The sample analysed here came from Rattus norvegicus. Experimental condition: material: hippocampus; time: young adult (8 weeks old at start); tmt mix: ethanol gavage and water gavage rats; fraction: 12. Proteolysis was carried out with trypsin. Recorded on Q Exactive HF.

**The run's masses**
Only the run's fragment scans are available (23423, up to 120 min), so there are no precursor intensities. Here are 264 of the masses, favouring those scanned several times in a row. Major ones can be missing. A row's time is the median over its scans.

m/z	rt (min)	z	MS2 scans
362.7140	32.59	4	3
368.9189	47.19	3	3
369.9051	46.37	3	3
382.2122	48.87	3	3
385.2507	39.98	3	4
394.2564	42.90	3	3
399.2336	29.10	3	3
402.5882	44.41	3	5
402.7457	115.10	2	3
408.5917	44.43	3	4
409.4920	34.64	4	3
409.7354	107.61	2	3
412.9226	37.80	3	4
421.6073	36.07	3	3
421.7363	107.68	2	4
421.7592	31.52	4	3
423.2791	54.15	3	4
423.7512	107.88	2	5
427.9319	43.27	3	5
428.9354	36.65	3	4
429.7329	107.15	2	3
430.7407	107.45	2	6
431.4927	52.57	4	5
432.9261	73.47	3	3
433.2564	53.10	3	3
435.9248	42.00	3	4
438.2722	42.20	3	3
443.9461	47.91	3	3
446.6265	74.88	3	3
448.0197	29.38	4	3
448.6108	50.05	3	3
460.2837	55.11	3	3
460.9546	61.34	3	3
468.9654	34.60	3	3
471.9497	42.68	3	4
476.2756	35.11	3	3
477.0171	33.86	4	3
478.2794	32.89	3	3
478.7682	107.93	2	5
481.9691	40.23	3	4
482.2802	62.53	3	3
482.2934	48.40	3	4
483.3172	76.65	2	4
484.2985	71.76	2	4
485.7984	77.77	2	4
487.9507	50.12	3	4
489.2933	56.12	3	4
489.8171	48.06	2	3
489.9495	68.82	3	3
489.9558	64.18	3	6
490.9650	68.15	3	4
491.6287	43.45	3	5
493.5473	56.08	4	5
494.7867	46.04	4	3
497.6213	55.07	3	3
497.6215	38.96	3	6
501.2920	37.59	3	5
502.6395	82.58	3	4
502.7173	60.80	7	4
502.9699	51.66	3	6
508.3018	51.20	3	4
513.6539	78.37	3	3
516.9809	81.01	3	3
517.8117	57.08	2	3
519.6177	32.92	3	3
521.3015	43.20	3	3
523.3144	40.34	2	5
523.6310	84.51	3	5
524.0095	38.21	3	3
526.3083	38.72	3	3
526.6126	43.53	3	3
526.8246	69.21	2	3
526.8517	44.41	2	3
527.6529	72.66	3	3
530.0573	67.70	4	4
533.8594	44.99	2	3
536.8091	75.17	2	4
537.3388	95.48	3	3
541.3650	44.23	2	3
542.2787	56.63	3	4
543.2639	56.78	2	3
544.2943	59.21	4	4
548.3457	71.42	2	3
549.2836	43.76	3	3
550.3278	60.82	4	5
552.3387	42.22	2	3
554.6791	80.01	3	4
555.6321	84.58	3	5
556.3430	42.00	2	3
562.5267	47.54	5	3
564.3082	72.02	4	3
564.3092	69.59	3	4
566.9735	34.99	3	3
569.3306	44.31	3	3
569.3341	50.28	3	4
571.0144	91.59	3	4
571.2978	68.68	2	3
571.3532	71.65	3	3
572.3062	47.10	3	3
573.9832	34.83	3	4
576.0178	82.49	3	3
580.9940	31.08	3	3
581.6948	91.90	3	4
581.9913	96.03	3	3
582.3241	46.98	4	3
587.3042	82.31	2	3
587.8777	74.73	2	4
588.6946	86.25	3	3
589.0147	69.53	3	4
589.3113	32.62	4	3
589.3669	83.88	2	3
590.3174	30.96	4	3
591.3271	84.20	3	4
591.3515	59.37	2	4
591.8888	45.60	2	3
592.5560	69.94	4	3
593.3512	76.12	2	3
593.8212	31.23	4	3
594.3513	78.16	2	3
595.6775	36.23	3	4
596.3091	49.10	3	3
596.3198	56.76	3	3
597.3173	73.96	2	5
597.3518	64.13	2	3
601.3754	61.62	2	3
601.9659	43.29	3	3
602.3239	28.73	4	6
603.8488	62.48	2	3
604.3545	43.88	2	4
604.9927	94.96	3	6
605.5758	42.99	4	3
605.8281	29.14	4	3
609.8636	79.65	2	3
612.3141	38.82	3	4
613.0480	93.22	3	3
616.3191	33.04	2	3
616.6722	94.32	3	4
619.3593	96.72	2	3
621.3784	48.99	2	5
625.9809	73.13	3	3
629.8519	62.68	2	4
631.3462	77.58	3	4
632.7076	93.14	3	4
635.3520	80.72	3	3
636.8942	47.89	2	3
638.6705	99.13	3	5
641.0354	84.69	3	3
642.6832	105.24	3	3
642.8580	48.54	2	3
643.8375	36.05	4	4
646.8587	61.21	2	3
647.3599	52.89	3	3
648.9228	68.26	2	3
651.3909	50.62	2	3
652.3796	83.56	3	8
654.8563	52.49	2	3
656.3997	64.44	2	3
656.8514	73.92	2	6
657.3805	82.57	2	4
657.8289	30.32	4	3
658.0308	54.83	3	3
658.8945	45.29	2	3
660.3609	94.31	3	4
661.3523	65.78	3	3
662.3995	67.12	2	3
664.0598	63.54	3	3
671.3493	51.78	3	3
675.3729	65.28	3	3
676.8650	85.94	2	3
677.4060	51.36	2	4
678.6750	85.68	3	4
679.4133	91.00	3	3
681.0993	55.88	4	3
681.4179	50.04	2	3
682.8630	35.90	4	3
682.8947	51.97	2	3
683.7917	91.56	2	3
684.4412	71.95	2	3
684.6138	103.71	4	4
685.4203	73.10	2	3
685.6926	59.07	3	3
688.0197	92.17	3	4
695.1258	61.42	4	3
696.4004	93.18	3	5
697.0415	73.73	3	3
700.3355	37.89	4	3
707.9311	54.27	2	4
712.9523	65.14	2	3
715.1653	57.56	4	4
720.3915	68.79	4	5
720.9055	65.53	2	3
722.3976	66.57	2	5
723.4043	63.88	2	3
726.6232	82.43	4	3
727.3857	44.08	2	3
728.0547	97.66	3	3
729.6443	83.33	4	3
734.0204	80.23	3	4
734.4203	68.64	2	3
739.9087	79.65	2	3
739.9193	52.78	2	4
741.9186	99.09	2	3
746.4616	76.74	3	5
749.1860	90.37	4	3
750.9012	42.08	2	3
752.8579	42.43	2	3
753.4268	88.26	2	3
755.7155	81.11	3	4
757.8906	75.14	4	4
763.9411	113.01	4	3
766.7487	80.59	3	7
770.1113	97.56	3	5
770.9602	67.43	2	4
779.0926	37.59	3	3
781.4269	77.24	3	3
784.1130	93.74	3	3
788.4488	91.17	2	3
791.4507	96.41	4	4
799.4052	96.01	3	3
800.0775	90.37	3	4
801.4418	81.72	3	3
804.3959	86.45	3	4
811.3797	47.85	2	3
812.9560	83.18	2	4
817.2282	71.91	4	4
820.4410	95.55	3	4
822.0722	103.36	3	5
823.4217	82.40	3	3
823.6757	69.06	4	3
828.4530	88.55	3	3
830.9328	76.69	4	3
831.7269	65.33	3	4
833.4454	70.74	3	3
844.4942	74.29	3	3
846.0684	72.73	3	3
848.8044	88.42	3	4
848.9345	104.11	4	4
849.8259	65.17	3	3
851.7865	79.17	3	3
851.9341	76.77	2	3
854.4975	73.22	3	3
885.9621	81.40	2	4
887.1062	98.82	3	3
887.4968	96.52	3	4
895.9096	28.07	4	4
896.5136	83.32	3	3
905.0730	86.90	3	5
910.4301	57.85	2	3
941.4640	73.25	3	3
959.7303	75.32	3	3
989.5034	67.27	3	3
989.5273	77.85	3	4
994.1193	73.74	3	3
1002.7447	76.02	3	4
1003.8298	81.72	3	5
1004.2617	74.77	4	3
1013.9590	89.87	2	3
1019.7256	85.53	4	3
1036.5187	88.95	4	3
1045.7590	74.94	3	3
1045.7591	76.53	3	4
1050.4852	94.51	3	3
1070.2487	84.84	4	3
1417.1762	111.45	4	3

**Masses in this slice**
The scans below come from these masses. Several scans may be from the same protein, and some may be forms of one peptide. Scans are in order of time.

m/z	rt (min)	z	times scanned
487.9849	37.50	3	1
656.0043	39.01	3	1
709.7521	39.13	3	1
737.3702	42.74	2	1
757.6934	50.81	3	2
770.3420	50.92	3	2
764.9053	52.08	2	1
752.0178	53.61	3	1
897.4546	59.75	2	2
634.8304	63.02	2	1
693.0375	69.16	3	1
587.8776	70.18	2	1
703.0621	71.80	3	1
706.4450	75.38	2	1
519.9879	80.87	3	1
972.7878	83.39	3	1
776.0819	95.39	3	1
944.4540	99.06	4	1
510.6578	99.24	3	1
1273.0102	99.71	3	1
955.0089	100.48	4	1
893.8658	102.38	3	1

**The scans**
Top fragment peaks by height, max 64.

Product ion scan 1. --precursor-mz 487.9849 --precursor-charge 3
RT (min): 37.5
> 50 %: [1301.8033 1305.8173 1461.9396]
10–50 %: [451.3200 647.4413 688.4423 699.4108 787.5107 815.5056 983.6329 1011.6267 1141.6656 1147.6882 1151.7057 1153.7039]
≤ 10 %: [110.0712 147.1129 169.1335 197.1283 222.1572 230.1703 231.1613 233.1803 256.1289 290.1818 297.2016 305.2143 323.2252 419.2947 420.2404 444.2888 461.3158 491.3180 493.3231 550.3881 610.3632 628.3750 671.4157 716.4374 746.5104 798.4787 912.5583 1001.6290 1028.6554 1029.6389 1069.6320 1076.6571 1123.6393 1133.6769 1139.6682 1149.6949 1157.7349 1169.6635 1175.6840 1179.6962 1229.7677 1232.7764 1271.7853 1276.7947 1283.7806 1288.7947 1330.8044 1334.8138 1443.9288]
Labelled peaks:
1461.9396: prec
647.4413: y3
787.5107: a5
815.5056: b5
451.3200: y1
983.6329: a7
688.4423: a4
1011.6267: b7
699.4108: b4-NH3
716.4374: b4
798.4787: b5-NH3
550.3881: y2
912.5583: b6
628.3750: b3-NH3
1001.6290: y7
305.2143: whole tag
461.3158: b1
746.5104: y4
231.1613: b1++
256.1289: internal-PSA
Ranked matches:
1) (+304.21)-RPSAVPVK(+304.21) (99%)
From: Cytoskeleton-associated protein 5 (Ckap5, A0A8I6ALB1)

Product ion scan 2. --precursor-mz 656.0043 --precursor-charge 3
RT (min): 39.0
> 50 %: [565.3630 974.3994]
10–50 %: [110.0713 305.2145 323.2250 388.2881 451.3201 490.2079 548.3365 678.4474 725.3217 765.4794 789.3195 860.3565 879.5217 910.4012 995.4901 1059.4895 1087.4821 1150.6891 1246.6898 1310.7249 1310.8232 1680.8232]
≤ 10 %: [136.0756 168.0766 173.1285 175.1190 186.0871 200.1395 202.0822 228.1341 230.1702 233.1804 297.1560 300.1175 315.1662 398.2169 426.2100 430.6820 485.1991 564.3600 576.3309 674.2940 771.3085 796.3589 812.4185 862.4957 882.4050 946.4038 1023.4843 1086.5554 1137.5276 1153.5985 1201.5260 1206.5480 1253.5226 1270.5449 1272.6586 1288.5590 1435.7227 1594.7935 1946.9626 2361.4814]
Labelled peaks:
565.3630: y2
974.3994: b9
490.2079: b4
451.3201: y1
789.3195: b7
1087.4821: b10
910.4012: b9-CH4SO
860.3565: b8
765.4794: y4
305.2145: whole tag
678.4474: y3
725.3217: b7-CH4SO
1059.4895: a10
879.5217: y5
548.3365: y2-NH3
1023.4843: b10-CH4SO
202.0822: internal-NS
1288.5590: b12
1270.5449: b12-H2O
300.1175: internal-PSD
796.3589: b8-CH4SO
1137.5276: b11-CH4SO
946.4038: a9
426.2100: b4-CH4SO
862.4957: y5-NH3
430.6820: b8++
186.0871: internal-AN
674.2940: b6
1201.5260: b11
771.3085: b7-H2O
200.1395: internal-NL-CO
812.4185: y12++
297.1560: internal-LNS-H2O
228.1341: internal-NL
485.1991: internal-PSDAN
315.1662: internal-LNS
Ranked matches:
1) RDAM(+15.99)PSDANLNSINK(+304.21) (99%)
From: Protein phosphatase 3 catalytic subunit alpha (Ppp3ca, P63329)

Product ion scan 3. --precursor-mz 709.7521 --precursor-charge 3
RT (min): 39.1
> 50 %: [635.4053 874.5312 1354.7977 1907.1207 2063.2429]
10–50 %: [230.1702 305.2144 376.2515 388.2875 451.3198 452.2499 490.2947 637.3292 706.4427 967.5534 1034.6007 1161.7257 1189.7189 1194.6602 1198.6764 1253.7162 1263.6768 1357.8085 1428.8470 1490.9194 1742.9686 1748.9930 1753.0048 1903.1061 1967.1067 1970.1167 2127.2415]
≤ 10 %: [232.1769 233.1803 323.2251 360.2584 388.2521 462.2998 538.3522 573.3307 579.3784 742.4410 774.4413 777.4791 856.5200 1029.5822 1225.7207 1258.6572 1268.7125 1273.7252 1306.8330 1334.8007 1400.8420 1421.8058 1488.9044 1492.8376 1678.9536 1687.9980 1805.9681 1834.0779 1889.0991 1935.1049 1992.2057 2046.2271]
Labelled peaks:
635.4053: y3
874.5312: y6
1189.7189: b6-CH4SO
2127.2415: prec
1490.9194: y9
1253.7162: b6
706.4427: y4
451.3198: y1
305.2144: whole tag
1428.8470: b9-CH4SO
1357.8085: b8-CH4SO
490.2947: b2
376.2515: b1
637.3292: b3
462.2998: a2
573.3307: b3-CH4SO
1421.8058: b8
1492.8376: b9
1225.7207: a6
856.5200: y6-H2O
1306.8330: y7
777.4791: y5
1687.9980: y11-CH4SO
538.3522: y2
Ranked matches:
1) (+304.21)-ANM(+15.99)PSK(+304.21)PAAPSK(+304.21) (99%)
From: Cytoskeleton-associated protein 5 (Ckap5, A0A8I6ALB1)

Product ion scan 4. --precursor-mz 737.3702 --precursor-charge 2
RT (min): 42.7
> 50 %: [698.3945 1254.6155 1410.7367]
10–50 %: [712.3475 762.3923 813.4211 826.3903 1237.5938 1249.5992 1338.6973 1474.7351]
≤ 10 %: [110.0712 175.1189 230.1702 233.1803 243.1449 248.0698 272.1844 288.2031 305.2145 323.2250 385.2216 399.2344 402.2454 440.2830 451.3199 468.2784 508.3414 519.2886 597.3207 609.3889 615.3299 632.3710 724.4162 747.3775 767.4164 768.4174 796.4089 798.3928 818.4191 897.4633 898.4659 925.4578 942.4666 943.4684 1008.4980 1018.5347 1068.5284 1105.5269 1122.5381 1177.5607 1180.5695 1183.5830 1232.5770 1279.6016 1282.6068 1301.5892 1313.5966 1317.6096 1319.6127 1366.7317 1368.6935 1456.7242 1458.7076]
Labelled peaks:
698.3945: y6-CH4SO
712.3475: b3
813.4211: y7-CH4SO
826.3903: b4
762.3923: y6
175.1189: y1
925.4578: b5
898.4659: a5 isotope
597.3207: b2
897.4633: a5
468.2784: b1
305.2145: whole tag
385.2216: y3-NH3
440.2830: a1
1122.5381: b7-CH4SO
798.3928: a4
1008.4980: b6-CH4SO
402.2454: y3
942.4666: y8-CH4SO
288.2031: y2
Ranked matches:
1) (+304.21)-YEN(+0.98)NVM(+15.99)NIR (90%)
From: Protein phosphatase 3 catalytic subunit alpha (Ppp3ca, P63329) (or a close relative)

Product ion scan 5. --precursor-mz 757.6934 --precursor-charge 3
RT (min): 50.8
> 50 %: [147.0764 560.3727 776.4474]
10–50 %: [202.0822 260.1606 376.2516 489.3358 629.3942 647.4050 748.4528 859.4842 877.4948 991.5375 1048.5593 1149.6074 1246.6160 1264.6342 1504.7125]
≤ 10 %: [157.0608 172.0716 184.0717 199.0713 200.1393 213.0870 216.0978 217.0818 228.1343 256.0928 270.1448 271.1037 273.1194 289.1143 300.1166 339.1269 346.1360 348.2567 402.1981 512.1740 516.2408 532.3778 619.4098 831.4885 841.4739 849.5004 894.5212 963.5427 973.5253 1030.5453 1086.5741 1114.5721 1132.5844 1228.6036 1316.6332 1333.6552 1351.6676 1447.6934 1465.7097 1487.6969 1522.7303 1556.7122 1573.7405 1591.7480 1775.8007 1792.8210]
Labelled peaks:
147.0764: y1
776.4474: b5
560.3727: b3
647.4050: b4
489.3358: b2
877.4948: b6
376.2516: b1
1048.5593: b8
629.3942: b4-H2O
991.5375: b7
260.1606: y2
859.4842: b6-H2O
202.0822: internal-SN
1264.6342: b10
1246.6160: b10-H2O
1149.6074: b9
748.4528: a5
1504.7125: b13-H2O
973.5253: b7-H2O
1522.7303: b13
1132.5844: b9-NH3
199.0713: internal-SE-H2O
1447.6934: b12-H2O
200.1393: internal-NI-CO
1333.6552: b11-H2O
1030.5453: b8-H2O
1351.6676: b11
289.1143: internal-SNS
217.0818: internal-SE
1465.7097: b12
216.0978: internal-TN
849.5004: a6
271.1037: internal-SNS-H2O
532.3778: a3
172.0716: internal-NG
348.2567: a1
1591.7480: b14-H2O
963.5427: a7
273.1194: internal-TNG
619.4098: a4
346.1360: internal-SNGS
228.1343: internal-NI
1792.8210: b16-H2O
402.1981: internal-SSNI
184.0717: internal-SN-H2O
Ranked matches:
1) (+304.21)-ALASETNGTDSNGSNSSNIQ (99%)
From: Protein phosphatase 3 catalytic subunit alpha (Ppp3ca, P63329)

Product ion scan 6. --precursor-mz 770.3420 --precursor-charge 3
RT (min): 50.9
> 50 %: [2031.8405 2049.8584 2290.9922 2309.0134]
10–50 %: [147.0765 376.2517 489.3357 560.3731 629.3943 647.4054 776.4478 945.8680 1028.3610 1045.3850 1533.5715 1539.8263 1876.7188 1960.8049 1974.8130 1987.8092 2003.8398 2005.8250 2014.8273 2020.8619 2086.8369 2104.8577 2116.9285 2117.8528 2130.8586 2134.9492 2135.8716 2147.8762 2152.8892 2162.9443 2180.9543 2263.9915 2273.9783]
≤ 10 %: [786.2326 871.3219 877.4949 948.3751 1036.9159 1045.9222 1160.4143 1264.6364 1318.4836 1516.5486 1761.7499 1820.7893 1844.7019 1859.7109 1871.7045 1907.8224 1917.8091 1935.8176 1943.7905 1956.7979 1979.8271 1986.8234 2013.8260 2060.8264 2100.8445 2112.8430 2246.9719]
Labelled peaks: no assignments
Ranked matches: unassigned

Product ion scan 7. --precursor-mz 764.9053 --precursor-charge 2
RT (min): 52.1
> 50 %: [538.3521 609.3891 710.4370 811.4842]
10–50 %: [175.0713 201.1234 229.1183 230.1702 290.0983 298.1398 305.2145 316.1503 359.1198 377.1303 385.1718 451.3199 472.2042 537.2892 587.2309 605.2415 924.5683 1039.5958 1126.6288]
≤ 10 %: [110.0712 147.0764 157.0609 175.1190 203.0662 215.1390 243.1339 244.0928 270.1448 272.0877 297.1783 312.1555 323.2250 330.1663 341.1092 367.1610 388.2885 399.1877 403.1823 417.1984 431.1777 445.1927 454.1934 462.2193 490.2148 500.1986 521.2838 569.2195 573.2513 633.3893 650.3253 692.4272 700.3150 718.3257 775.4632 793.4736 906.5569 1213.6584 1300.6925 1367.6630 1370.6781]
Labelled peaks:
538.3521: y2
811.4842: y5
710.4370: y4
609.3891: y3
201.1234: a2
451.3199: y1
229.1183: b2
377.1303: internal-SSSD
924.5683: y6
316.1503: b3
298.1398: b3-H2O
605.2415: b6
1039.5958: y7
385.1718: b4-H2O
305.2145: whole tag
175.0713: internal-SS
472.2042: b5-H2O
587.2309: b6-H2O
290.0983: internal-SSD
1126.6288: y8
490.2148: b5
793.4736: y5-H2O
157.0609: internal-SS-H2O
403.1823: b4
272.0877: internal-SSD-H2O
692.4272: y4-H2O
718.3257: b7
1213.6584: y9
330.1663: internal-DLT
700.3150: b7-H2O
462.2193: a5
417.1984: internal-SDLT
215.1390: internal-LT
147.0764: internal-SS-CO
312.1555: internal-DLT-H2O
906.5569: y6-H2O
203.0662: internal-SD
1300.6925: y10
Ranked matches:
1) DLSSSDLTTASK(+304.21) (99%)
From: Alpha-1-macroglobulin (A1m, Q63041)

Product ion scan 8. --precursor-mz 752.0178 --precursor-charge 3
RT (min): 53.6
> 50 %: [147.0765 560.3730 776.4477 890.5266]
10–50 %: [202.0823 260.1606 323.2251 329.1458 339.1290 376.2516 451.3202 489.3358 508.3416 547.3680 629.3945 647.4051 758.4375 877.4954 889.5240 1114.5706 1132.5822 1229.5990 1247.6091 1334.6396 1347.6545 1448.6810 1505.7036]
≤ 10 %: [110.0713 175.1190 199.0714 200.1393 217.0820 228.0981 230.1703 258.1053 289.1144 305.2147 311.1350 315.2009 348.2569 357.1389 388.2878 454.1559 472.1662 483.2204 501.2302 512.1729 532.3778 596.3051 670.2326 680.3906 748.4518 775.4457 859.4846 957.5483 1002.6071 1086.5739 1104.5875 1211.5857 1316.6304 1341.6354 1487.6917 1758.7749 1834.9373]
Compared with scan 5, this peptide measures about 17.03 Da lighter. Recurring here: scan 5's b1, b2, b3, b4, b5, b6, y1 and y2. Moved by the same mass: that scan's b9 to 1132.5822, b10 to 1247.6091, b11 to 1334.6396, b12 to 1448.6810, b13 to 1505.7036.
Labelled peaks:
147.0765: y1
776.4477: b5
560.3730: b3
489.3358: b2
647.4051: b4
1247.6091: b10
376.2516: b1
260.1606: y2
629.3945: b4-H2O
877.4954: b6
758.4375: b5-H2O
1505.7036: b13
1132.5822: b9
1229.5990: b10-H2O
202.0823: internal-SN
1114.5706: b9-H2O
1448.6810: b12
1334.6396: b11
305.2147: whole tag
1487.6917: b13-H2O
748.4518: a5
1316.6304: b11-H2O
1104.5875: a9
199.0714: internal-TN(-17.03)
348.2569: a1
289.1144: internal-SNS
859.4846: b6-H2O
357.1389: internal-TN(-17.03)GT
217.0820: internal-SE
532.3778: a3
Ranked matches:
1) (+304.21)-ALASETN(-17.03)GTDSNGSNSSNIQ (70%)
From: Protein phosphatase 3 catalytic subunit alpha (Ppp3ca, P63329), if the peptide is right

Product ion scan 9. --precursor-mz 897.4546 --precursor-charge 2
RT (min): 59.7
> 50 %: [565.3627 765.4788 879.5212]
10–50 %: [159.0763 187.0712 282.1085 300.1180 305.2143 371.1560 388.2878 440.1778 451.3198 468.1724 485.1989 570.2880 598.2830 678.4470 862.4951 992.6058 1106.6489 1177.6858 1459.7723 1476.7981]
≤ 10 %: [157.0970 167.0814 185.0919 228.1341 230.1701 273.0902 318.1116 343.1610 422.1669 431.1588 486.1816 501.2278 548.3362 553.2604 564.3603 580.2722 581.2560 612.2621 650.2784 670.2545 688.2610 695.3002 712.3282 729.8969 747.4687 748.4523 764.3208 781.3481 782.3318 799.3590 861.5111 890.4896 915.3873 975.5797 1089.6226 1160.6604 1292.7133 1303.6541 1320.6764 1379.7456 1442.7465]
Relative to scan 2, the neutral mass is about 172.10 Da lighter. Recurring here: scan 2's y1, y2, y3, y4 and y5. Moved by the same mass: that scan's b4 to 318.1116 (b3 here), b8 to 688.2610 (b7 here), b10 to 915.3873 (b9 here).
Labelled peaks:
565.3627: y2
879.5212: y5
765.4788: y4
678.4470: y3
300.1180: internal-PSD
451.3198: y1
992.6058: y6
1476.7981: y11
485.1989: internal-PSDAN
598.2830: internal-PSDANL
1106.6489: y7
371.1560: internal-PSDA
862.4951: y5-NH3
1459.7723: y11-NH3
187.0712: b2
1177.6858: y8
282.1085: internal-PSD-H2O
305.2143: whole tag
159.0763: a2
1089.6226: y7-NH3
185.0919: internal-PS
861.5111: y5-H2O
548.3362: y2-NH3
975.5797: y6-NH3
1292.7133: y9
1379.7456: y10
157.0970: internal-PS-CO
318.1116: b3
747.4687: y4-H2O
228.1341: internal-NL
431.1588: internal-MPSD
915.3873: b9
1160.6604: y8-NH3
167.0814: internal-PS-H2O
670.2545: b7-H2O
688.2610: b7
729.8969: y11-H2O++
748.4523: y4-NH3
Ranked matches:
1) DAMPSDANLNSINK(+304.21) (99%)
From: Protein phosphatase 3 catalytic subunit alpha (Ppp3ca, P63329)

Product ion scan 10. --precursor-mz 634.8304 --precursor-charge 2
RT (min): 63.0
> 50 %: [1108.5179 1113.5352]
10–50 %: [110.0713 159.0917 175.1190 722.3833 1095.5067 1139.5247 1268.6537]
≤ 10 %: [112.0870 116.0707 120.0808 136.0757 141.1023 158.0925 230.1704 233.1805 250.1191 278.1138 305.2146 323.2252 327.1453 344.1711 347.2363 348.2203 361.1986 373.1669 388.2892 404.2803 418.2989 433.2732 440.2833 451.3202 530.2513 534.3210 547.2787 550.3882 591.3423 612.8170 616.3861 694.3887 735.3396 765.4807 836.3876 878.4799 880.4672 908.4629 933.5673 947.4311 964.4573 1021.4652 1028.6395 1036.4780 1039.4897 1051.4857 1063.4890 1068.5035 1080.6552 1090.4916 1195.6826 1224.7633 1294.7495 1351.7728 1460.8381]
Labelled peaks:
1268.6537: prec
159.0917: imm(W)
175.1190: y1
722.3833: b4
908.4629: b5
305.2146: whole tag
591.3423: b3
344.1711: y2-NH3
694.3887: a4
836.3876: y6
880.4672: a5
433.2732: b1
735.3396: y5
158.0925: y1-NH3
530.2513: y3-NH3
361.1986: y2
547.2787: y3
112.0870: imm(R-NH3)
534.3210: b2
Ranked matches:
1) (+304.21)-QTGMWWR (99%)
From: Mitochondrial adenyl nucleotide antiporter SLC25A25 (Slc25a25, Q8K3P6)

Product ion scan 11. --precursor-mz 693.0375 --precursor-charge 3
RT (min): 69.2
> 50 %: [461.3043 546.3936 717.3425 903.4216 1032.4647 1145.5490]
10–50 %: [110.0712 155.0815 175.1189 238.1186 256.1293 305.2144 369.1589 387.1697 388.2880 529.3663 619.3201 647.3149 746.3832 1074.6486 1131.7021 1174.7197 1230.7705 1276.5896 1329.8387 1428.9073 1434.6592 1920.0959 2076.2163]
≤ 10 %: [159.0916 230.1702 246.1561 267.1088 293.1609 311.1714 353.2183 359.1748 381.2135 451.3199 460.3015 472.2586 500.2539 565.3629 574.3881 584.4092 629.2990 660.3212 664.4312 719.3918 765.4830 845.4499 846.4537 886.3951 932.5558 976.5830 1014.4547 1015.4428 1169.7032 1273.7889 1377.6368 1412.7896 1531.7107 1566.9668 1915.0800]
Labelled peaks:
1032.4647: y8
903.4216: y7
546.3936: b2
717.3425: y6
1145.5490: y9
256.1293: internal-PGT
305.2144: whole tag
1276.5896: y10
155.0815: internal-PG
387.1697: internal-PGTM
1434.6592: y12
238.1186: internal-PGT-H2O
529.3663: b2-NH3
175.1189: y1
159.0916: imm(W)
1531.7107: y13
1377.6368: y11
1014.4547: y8-H2O
660.3212: y5
359.1748: y6++
932.5558: b6
1015.4428: y8-NH3
886.3951: y7-NH3
500.2539: internal-PGTMI
246.1561: y2
629.2990: internal-PGTMIE
Ranked matches:
1) LK(+304.21)PGTMIEWGNNWAR (99%)
From: Nipsnap homolog 1 (Nipsnap1, A0A8I6ALY8)

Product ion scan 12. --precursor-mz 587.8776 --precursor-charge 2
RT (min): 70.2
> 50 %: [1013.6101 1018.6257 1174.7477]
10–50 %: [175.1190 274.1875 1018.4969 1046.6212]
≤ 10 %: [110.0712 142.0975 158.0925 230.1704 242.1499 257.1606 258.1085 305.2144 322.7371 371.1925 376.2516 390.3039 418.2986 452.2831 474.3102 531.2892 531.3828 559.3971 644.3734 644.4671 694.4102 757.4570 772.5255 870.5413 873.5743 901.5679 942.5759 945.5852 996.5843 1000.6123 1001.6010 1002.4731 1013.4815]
Labelled peaks:
1174.7477: prec
274.1875: y2
175.1190: y1
901.5679: b5
531.3828: b2
644.4671: b3
418.2986: b1
772.5255: b4
757.4570: y6
158.0925: y1-NH3
257.1606: y2-NH3
305.2144: whole tag
644.3734: y5
390.3039: a1
531.2892: y4
873.5743: a5
371.1925: internal-LQE
Ranked matches:
1) (+304.21)-LLLQEVR (99%)
From: Alpha-1-macroglobulin (A1m, Q63041)

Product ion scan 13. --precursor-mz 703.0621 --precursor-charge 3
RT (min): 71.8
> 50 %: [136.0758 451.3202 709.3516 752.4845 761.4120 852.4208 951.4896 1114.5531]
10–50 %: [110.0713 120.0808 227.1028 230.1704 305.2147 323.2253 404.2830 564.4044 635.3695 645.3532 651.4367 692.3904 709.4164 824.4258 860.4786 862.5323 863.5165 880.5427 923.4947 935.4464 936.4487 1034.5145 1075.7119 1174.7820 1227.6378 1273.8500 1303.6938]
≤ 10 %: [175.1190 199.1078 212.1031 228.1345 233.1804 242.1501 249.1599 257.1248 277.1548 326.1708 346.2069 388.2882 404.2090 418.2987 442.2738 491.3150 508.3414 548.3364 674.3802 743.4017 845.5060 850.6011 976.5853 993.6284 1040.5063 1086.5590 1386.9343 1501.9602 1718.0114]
Labelled peaks:
951.4896: b7
852.4208: b6
136.0758: imm(Y)
451.3202: y1
1114.5531: b8
752.4845: y4
651.4367: y3
564.4044: y2
692.3904: b5
404.2830: b1
880.5427: y5
923.4947: a7
1227.6378: b9
305.2147: whole tag
824.4258: a6
863.5165: y5-NH3
862.5323: y5-H2O
635.3695: b4
674.3802: b5-H2O
1086.5590: a8
249.1599: internal-YL-CO
242.1501: internal-LQ
993.6284: y6
548.3364: b3
491.3150: b2
277.1548: internal-YL
Ranked matches:
1) (+304.21)-VSGSGC(+57.02)VYLQTSLK(+304.21) (99%)
From: Alpha-1-macroglobulin (A1m, Q63041)

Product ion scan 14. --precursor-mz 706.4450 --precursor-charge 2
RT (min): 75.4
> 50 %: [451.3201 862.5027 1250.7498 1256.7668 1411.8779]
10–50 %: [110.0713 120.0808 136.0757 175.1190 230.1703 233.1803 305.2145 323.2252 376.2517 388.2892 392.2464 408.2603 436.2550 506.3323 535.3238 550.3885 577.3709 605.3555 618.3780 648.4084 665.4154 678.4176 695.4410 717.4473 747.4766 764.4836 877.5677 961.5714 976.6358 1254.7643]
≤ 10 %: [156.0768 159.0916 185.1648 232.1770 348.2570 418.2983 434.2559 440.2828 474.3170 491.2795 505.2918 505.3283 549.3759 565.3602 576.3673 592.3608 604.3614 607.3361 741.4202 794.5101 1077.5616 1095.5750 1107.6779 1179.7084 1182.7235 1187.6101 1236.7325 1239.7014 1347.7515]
Labelled peaks:
1411.8779: prec
862.5027: b5
451.3201: y1
436.2550: b1
535.3238: b2
648.4084: b3
550.3885: y2
305.2145: whole tag
665.4154: y3
764.4836: y4
747.4766: b4
877.5677: y5
961.5714: b6
976.6358: y6
408.2603: a1
Ranked matches:
1) (+304.21)-MVIVDVK(+304.21) (99%)
From: Alpha-1-macroglobulin (A1m, Q63041)

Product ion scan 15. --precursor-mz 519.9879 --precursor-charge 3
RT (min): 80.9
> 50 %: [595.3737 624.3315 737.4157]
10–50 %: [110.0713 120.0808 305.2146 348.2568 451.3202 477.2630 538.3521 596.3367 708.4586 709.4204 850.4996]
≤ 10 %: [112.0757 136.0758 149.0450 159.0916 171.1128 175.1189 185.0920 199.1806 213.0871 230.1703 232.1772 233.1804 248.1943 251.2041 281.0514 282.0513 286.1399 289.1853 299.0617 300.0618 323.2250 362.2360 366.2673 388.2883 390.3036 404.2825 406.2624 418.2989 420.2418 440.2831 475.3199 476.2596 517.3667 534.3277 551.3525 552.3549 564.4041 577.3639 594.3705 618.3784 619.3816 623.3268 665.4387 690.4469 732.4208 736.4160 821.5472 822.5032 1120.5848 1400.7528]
Labelled peaks:
737.4157: b4
624.3315: b3
595.3737: y3
477.2630: b2
850.4996: b5
451.3202: y1
709.4204: a4
538.3521: y2
120.0808: imm(F)
708.4586: y4
596.3367: a3
305.2146: whole tag
577.3639: y3-H2O
822.5032: a5
171.1128: internal-IG
362.2360: b1
690.4469: y4-H2O
289.1853: y3-H2O++
821.5472: y5
Ranked matches:
1) (+304.21)-GDFIIIGSK(+304.21) (99%)
From: Acylglycerol kinase, mitochondrial (Agk, D3Z9L0)

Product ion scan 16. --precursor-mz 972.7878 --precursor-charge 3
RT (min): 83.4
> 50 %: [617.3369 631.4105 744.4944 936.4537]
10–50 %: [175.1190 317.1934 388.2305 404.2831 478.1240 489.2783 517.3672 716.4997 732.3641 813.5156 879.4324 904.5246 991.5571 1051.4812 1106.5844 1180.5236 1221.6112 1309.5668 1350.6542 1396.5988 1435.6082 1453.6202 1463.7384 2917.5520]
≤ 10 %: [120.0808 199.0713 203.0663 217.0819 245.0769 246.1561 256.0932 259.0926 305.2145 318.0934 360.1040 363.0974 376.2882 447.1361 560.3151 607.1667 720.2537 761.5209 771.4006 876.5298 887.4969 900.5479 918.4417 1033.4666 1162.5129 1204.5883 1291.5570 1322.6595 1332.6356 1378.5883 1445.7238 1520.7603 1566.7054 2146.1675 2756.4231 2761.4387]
Labelled peaks:
744.4944: b4
631.4105: b3
936.4537: y10
617.3369: y7
1453.6202: y15
904.5246: b5
1051.4812: y11
1350.6542: b9
1180.5236: y12
732.3641: y8
404.2831: b1
1221.6112: b8
517.3672: b2
1106.5844: b7
1309.5668: y13
489.2783: y5
478.1240: internal-C(+57.02)SDD
1396.5988: y14
175.1190: y1
879.4324: y9
317.1934: y3
1463.7384: b10
991.5571: b6
716.4997: a4
388.2305: y4
1435.6082: y15-H2O
246.1561: y2
245.0769: internal-DE
1162.5129: y12-H2O
1566.7054: y16
318.0934: internal-SDD
1520.7603: b11
876.5298: a5
376.2882: a1
1291.5570: y13-H2O
1322.6595: a9
1204.5883: b8-NH3
447.1361: internal-SDDE
1332.6356: b9-H2O
363.0974: internal-C(+57.02)SD
560.3151: y6
120.0808: imm(F)
217.0819: internal-SE
360.1040: internal-DDE
887.4969: b5-NH3
203.0663: internal-SD
1033.4666: y11-H2O
1445.7238: b10-H2O
305.2145: whole tag
1378.5883: y14-H2O
918.4417: y10-H2O
199.0713: internal-SE-H2O
259.0926: internal-EE
Ranked matches:
1) (+304.21)-VLNIC(+57.02)SDDELGSEEDGFDGATAAAR (99%)
From: Protein phosphatase 3 catalytic subunit alpha (Ppp3ca, P63329)

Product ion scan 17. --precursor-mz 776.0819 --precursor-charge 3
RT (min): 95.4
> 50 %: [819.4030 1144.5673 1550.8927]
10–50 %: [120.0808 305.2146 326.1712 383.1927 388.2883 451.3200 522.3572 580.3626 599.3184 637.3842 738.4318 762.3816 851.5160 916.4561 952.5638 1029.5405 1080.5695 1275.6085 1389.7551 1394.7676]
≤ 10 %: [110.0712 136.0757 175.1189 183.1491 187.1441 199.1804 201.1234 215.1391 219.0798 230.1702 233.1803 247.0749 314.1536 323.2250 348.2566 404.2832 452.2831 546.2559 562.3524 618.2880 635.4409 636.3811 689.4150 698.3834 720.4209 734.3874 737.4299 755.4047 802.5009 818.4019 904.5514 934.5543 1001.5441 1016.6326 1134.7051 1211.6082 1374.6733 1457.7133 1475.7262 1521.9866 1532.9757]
Labelled peaks:
819.4030: b4
1144.5673: b7
637.3842: y3
738.4318: y4
451.3200: y1
762.3816: b3
326.1712: internal-PLD
599.3184: b2
1029.5405: b6
1080.5695: b7-CH4SO
952.5638: y6
1275.6085: b8
305.2146: whole tag
580.3626: y2
916.4561: b5
383.1927: internal-GPLD
120.0808: imm(F)
851.5160: y5
1001.5441: a6
136.0757: imm(Y)
755.4047: b4-CH4SO
452.2831: b1
215.1391: internal-TL
187.1441: internal-TL-CO
934.5543: y6-H2O
1475.7262: b10
1211.6082: b8-CH4SO
1457.7133: b10-H2O
562.3524: y2-H2O
698.3834: b3-CH4SO
247.0749: internal-DM
1374.6733: b9
201.1234: internal-VT
734.3874: a3
720.4209: y4-H2O
219.0798: internal-DM-CO
Ranked matches:
1) (+304.21)-FM(+15.99)YGPLDMVTLTGEK(+304.21) (99%)
From: Phosphatidylinositol transfer protein, membrane-associated 2 (Pitpnm2, A0A8I6AUE0)

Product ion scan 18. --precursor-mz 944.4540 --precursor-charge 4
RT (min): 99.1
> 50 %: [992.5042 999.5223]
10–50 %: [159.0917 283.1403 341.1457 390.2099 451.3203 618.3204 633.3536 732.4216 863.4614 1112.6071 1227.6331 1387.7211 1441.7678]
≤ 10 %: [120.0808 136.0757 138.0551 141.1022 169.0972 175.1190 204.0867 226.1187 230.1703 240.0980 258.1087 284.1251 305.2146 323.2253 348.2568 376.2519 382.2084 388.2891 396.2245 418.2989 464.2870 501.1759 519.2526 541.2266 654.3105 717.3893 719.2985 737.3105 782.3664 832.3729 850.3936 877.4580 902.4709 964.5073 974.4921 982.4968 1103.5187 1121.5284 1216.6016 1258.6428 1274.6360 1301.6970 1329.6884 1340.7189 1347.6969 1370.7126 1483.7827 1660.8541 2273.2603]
Labelled peaks:
999.5223: y10
283.1403: internal-PAN
1112.6071: y11
618.3204: y6
1227.6331: y12
341.1457: b3-H2O
1441.7678: y14
159.0917: imm(W)
390.2099: y4
1340.7189: y13
902.4709: y9
519.2526: y5
719.2985: b6-H2O
136.0757: imm(Y)
717.3893: y7
982.4968: y10-NH3
541.2266: internal-PQDAE
258.1087: b2
396.2245: internal-LPAN
850.3936: b7
737.3105: b6
175.1190: y1
654.3105: internal-PQDAEL
382.2084: internal-PANV
240.0980: b2-H2O
501.1759: internal-C(+57.02)PQD
Ranked matches:
1) EQTYNTLLC(+57.02)PQDAELQENWTLDLPANVVEGSAR (90%)
From: Alpha-1-macroglobulin (A1m, Q63041)

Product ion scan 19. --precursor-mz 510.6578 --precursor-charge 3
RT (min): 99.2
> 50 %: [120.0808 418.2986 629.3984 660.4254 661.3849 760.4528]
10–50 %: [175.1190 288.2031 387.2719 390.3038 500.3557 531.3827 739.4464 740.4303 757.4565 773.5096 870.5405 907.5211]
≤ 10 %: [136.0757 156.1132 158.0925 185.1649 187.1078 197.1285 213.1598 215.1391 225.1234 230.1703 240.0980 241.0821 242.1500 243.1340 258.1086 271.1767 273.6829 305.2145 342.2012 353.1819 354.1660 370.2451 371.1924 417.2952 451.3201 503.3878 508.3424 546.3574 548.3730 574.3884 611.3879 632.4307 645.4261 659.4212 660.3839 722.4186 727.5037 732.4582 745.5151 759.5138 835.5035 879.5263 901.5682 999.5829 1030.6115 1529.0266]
Labelled peaks:
660.4254: b3
418.2986: b1
629.3984: y5
531.3827: b2
757.4565: y6
500.3557: y4
740.4303: y6-NH3
175.1190: y1
773.5096: b4
387.2719: y3
739.4464: y6-H2O
288.2031: y2
390.3038: a1
870.5405: y7
632.4307: a3
271.1767: y2-NH3
305.2145: whole tag
243.1340: internal-LE
242.1500: internal-LQ
611.3879: y5-H2O
215.1391: internal-LE-CO
258.1086: internal-QE
371.1924: internal-ELQ
185.1649: internal-LV-CO
158.0925: y1-NH3
213.1598: internal-LV
503.3878: a2
901.5682: b5
225.1234: internal-LE-H2O
342.2012: internal-ELV
745.5151: a4
1030.6115: b6
370.2451: y3-NH3
353.1819: internal-ELQ-H2O
999.5829: y8
240.0980: internal-QE-H2O
Ranked matches:
1) (+304.21)-LLELQELVLR (99%)
From: Golgin subfamily A member 2 (Golga2, Q62839)

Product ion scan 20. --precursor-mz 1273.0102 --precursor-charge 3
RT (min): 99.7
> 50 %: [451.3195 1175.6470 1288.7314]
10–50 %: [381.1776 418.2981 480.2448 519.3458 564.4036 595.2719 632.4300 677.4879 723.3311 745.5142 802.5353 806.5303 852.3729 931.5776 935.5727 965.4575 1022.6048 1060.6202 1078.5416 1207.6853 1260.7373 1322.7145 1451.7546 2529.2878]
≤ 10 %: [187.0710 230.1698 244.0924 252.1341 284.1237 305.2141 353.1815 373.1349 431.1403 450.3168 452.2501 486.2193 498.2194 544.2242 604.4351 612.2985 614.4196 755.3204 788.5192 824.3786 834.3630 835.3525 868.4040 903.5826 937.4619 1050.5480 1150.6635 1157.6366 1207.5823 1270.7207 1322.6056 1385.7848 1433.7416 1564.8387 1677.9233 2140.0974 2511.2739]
Labelled peaks:
1288.7314: b9
1175.6470: b8
451.3195: y1
745.5142: b4
564.4036: y2
2529.2878: y20
632.4300: b3
1022.6048: y6
677.4879: y3
595.2719: internal-PPGEVD
381.1776: internal-PPGE
1451.7546: y10
1207.6853: y8
931.5776: b6
806.5303: y4
519.3458: b2
480.2448: internal-PPGEV
418.2981: b1
1260.7373: a9
1322.7145: y9
802.5353: b5
935.5727: y5
1060.6202: b7
2511.2739: y20-H2O
1564.8387: y11
1270.7207: b9-H2O
1433.7416: y10-H2O
1385.7848: b10
614.4196: b3-H2O
373.1349: internal-DQE
2140.0974: b17
1157.6366: b8-H2O
305.2141: whole tag
604.4351: a3
498.2194: internal-PGEVD
1677.9233: y12
1150.6635: y7
431.1403: internal-GEED
486.2193: internal-DQEL
187.0710: internal-GE
252.1341: internal-PPG
284.1237: internal-PGE
788.5192: y4-H2O
903.5826: a6
244.0924: internal-DQ
Ranked matches:
1) (+304.21)-LTIIGEEDLPPGEVDQELIEDGQSEEILK(+304.21) (99%)
From: 3'(2'),5'-bisphosphate nucleotidase 1 (Bpnt1, Q9Z1N4)

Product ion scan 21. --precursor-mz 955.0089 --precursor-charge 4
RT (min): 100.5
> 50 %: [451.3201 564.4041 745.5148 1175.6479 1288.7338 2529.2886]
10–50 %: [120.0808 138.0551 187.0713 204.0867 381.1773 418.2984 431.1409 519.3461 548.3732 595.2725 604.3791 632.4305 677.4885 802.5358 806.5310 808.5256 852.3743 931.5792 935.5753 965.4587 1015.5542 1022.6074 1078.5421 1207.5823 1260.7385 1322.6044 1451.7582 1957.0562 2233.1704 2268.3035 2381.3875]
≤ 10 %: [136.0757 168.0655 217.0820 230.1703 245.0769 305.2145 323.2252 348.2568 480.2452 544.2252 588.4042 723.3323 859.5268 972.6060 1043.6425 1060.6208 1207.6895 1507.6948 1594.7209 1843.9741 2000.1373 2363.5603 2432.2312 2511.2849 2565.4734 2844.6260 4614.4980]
Same neutral mass as scan 20, in a different charge state. The peaks in common include that scan's y2, y3, y4, y5, y6, y8, y10 and y20.
Labelled peaks:
1175.6479: b8
451.3201: y1
564.4041: y2
745.5148: b4
1288.7338: b9
2529.2886: y20
632.4305: b3
802.5358: b5
677.4885: y3
931.5792: b6
806.5310: y4
1022.6074: y6
431.1409: internal-GEED
187.0713: internal-GE
519.3461: b2
595.2725: internal-PPGEVD
935.5753: y5
381.1773: internal-PPGE
1260.7385: a9
418.2984: b1
1451.7582: y10
1207.6895: y8
480.2452: internal-PPGEV
305.2145: whole tag
2511.2849: y20-H2O
1060.6208: b7
245.0769: internal-ED
217.0820: internal-SE
2432.2312: y19
Ranked matches:
1) (+304.21)-LTIIGEEDLPPGEVDQELIEDGQSEEILK(+304.21) (99%)
From: 3'(2'),5'-bisphosphate nucleotidase 1 (Bpnt1, Q9Z1N4)

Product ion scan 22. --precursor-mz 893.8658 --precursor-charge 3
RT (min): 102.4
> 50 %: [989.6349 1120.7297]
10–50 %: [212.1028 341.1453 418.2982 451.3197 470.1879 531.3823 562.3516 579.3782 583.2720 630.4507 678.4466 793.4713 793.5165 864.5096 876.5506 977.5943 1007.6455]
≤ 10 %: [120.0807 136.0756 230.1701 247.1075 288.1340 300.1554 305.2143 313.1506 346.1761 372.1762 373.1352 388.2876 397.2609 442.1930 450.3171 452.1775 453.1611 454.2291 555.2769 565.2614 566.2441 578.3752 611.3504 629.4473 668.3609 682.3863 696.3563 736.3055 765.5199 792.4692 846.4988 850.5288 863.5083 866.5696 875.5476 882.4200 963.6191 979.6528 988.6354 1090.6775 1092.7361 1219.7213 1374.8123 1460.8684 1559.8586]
Labelled peaks:
1120.7297: b7
989.6349: b6-H2O
876.5506: b5-H2O
1007.6455: b6
864.5096: y5
470.1879: internal-PNEE
579.3782: y2
630.4507: b3
451.3197: y1
793.4713: y4
583.2720: internal-PNEEL
341.1453: internal-PNE
531.3823: b2
678.4466: y3
793.5165: b4
977.5943: y6
212.1028: internal-PN
418.2982: b1
562.3516: y2-NH3
1559.8586: y11
696.3563: internal-PNEELI
136.0756: imm(Y)
1460.8684: b10
1090.6775: y7
305.2143: whole tag
979.6528: a6
1092.7361: a7
373.1352: internal-NEE
1219.7213: y8
300.1554: internal-IAD
454.2291: internal-LPNE
372.1762: internal-EEL
765.5199: a4
846.4988: y5-H2O
Ranked matches:
1) (+304.21)-LIVYTILPNEELIADVQK(+304.21) (99%)
From: Alpha-1-macroglobulin (A1m, Q63041)

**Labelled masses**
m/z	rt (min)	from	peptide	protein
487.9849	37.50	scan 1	(+304.21)-RPSAVPVK(+304.21)	Ckap5
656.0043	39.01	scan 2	RDAM(+15.99)PSDANLNSINK(+304.21)	Ppp3ca
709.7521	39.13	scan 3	(+304.21)-ANM(+15.99)PSK(+304.21)PAAPSK(+304.21)	Ckap5
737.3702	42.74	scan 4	(+304.21)-YEN(+0.98)NVM(+15.99)NIR	Ppp3ca (or a close relative)
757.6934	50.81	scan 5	(+304.21)-ALASETNGTDSNGSNSSNIQ	Ppp3ca
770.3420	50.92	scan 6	not assigned	-
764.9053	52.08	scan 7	DLSSSDLTTASK(+304.21)	A1m
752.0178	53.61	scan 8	(+304.21)-ALASETN(-17.03)GTDSNGSNSSNIQ (uncertain)	Ppp3ca, if the peptide is right
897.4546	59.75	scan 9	DAMPSDANLNSINK(+304.21)	Ppp3ca
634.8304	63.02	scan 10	(+304.21)-QTGMWWR	Slc25a25
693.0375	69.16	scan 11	LK(+304.21)PGTMIEWGNNWAR	Nipsnap1
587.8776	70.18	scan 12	(+304.21)-LLLQEVR	A1m
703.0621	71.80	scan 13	(+304.21)-VSGSGC(+57.02)VYLQTSLK(+304.21)	A1m
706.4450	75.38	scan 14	(+304.21)-MVIVDVK(+304.21)	A1m
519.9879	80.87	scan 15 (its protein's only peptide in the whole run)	(+304.21)-GDFIIIGSK(+304.21)	Agk (rests on one peptide)
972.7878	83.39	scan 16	(+304.21)-VLNIC(+57.02)SDDELGSEEDGFDGATAAAR	Ppp3ca
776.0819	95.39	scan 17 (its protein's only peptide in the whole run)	(+304.21)-FM(+15.99)YGPLDMVTLTGEK(+304.21)	Pitpnm2 (rests on one peptide)
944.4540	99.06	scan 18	EQTYNTLLC(+57.02)PQDAELQENWTLDLPANVVEGSAR	A1m
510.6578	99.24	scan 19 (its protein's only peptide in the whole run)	(+304.21)-LLELQELVLR	Golga2 (rests on one peptide)
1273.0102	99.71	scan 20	(+304.21)-LTIIGEEDLPPGEVDQELIEDGQSEEILK(+304.21)	Bpnt1
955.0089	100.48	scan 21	(+304.21)-LTIIGEEDLPPGEVDQELIEDGQSEEILK(+304.21)	Bpnt1
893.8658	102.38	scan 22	(+304.21)-LIVYTILPNEELIADVQK(+304.21)	A1m

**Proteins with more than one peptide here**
- Scans 1 and 3: 2 peptides of Cytoskeleton-associated protein 5 (Ckap5, A0A8I6ALB1). These scans cover residues 1078-1089 and 1426-1433 of its 2040 residues.
- Scans 2, 4, 5, 9 and 16: 5 peptides of Protein phosphatase 3 catalytic subunit alpha (Ppp3ca, P63329). These scans cover residues 324-332, 368-392 and 487-521 of its 521 residues. 1 of the peptides could also come from a close relative. Scan 8 may belong here too.
- Scans 7, 12, 13, 14, 18 and 22: 6 peptides of Alpha-1-macroglobulin (A1m, Q63041). These scans cover residues 539-556, 927-959, 1245-1256, 1321-1327, 1339-1352 and 1402-1408 of its 1500 residues.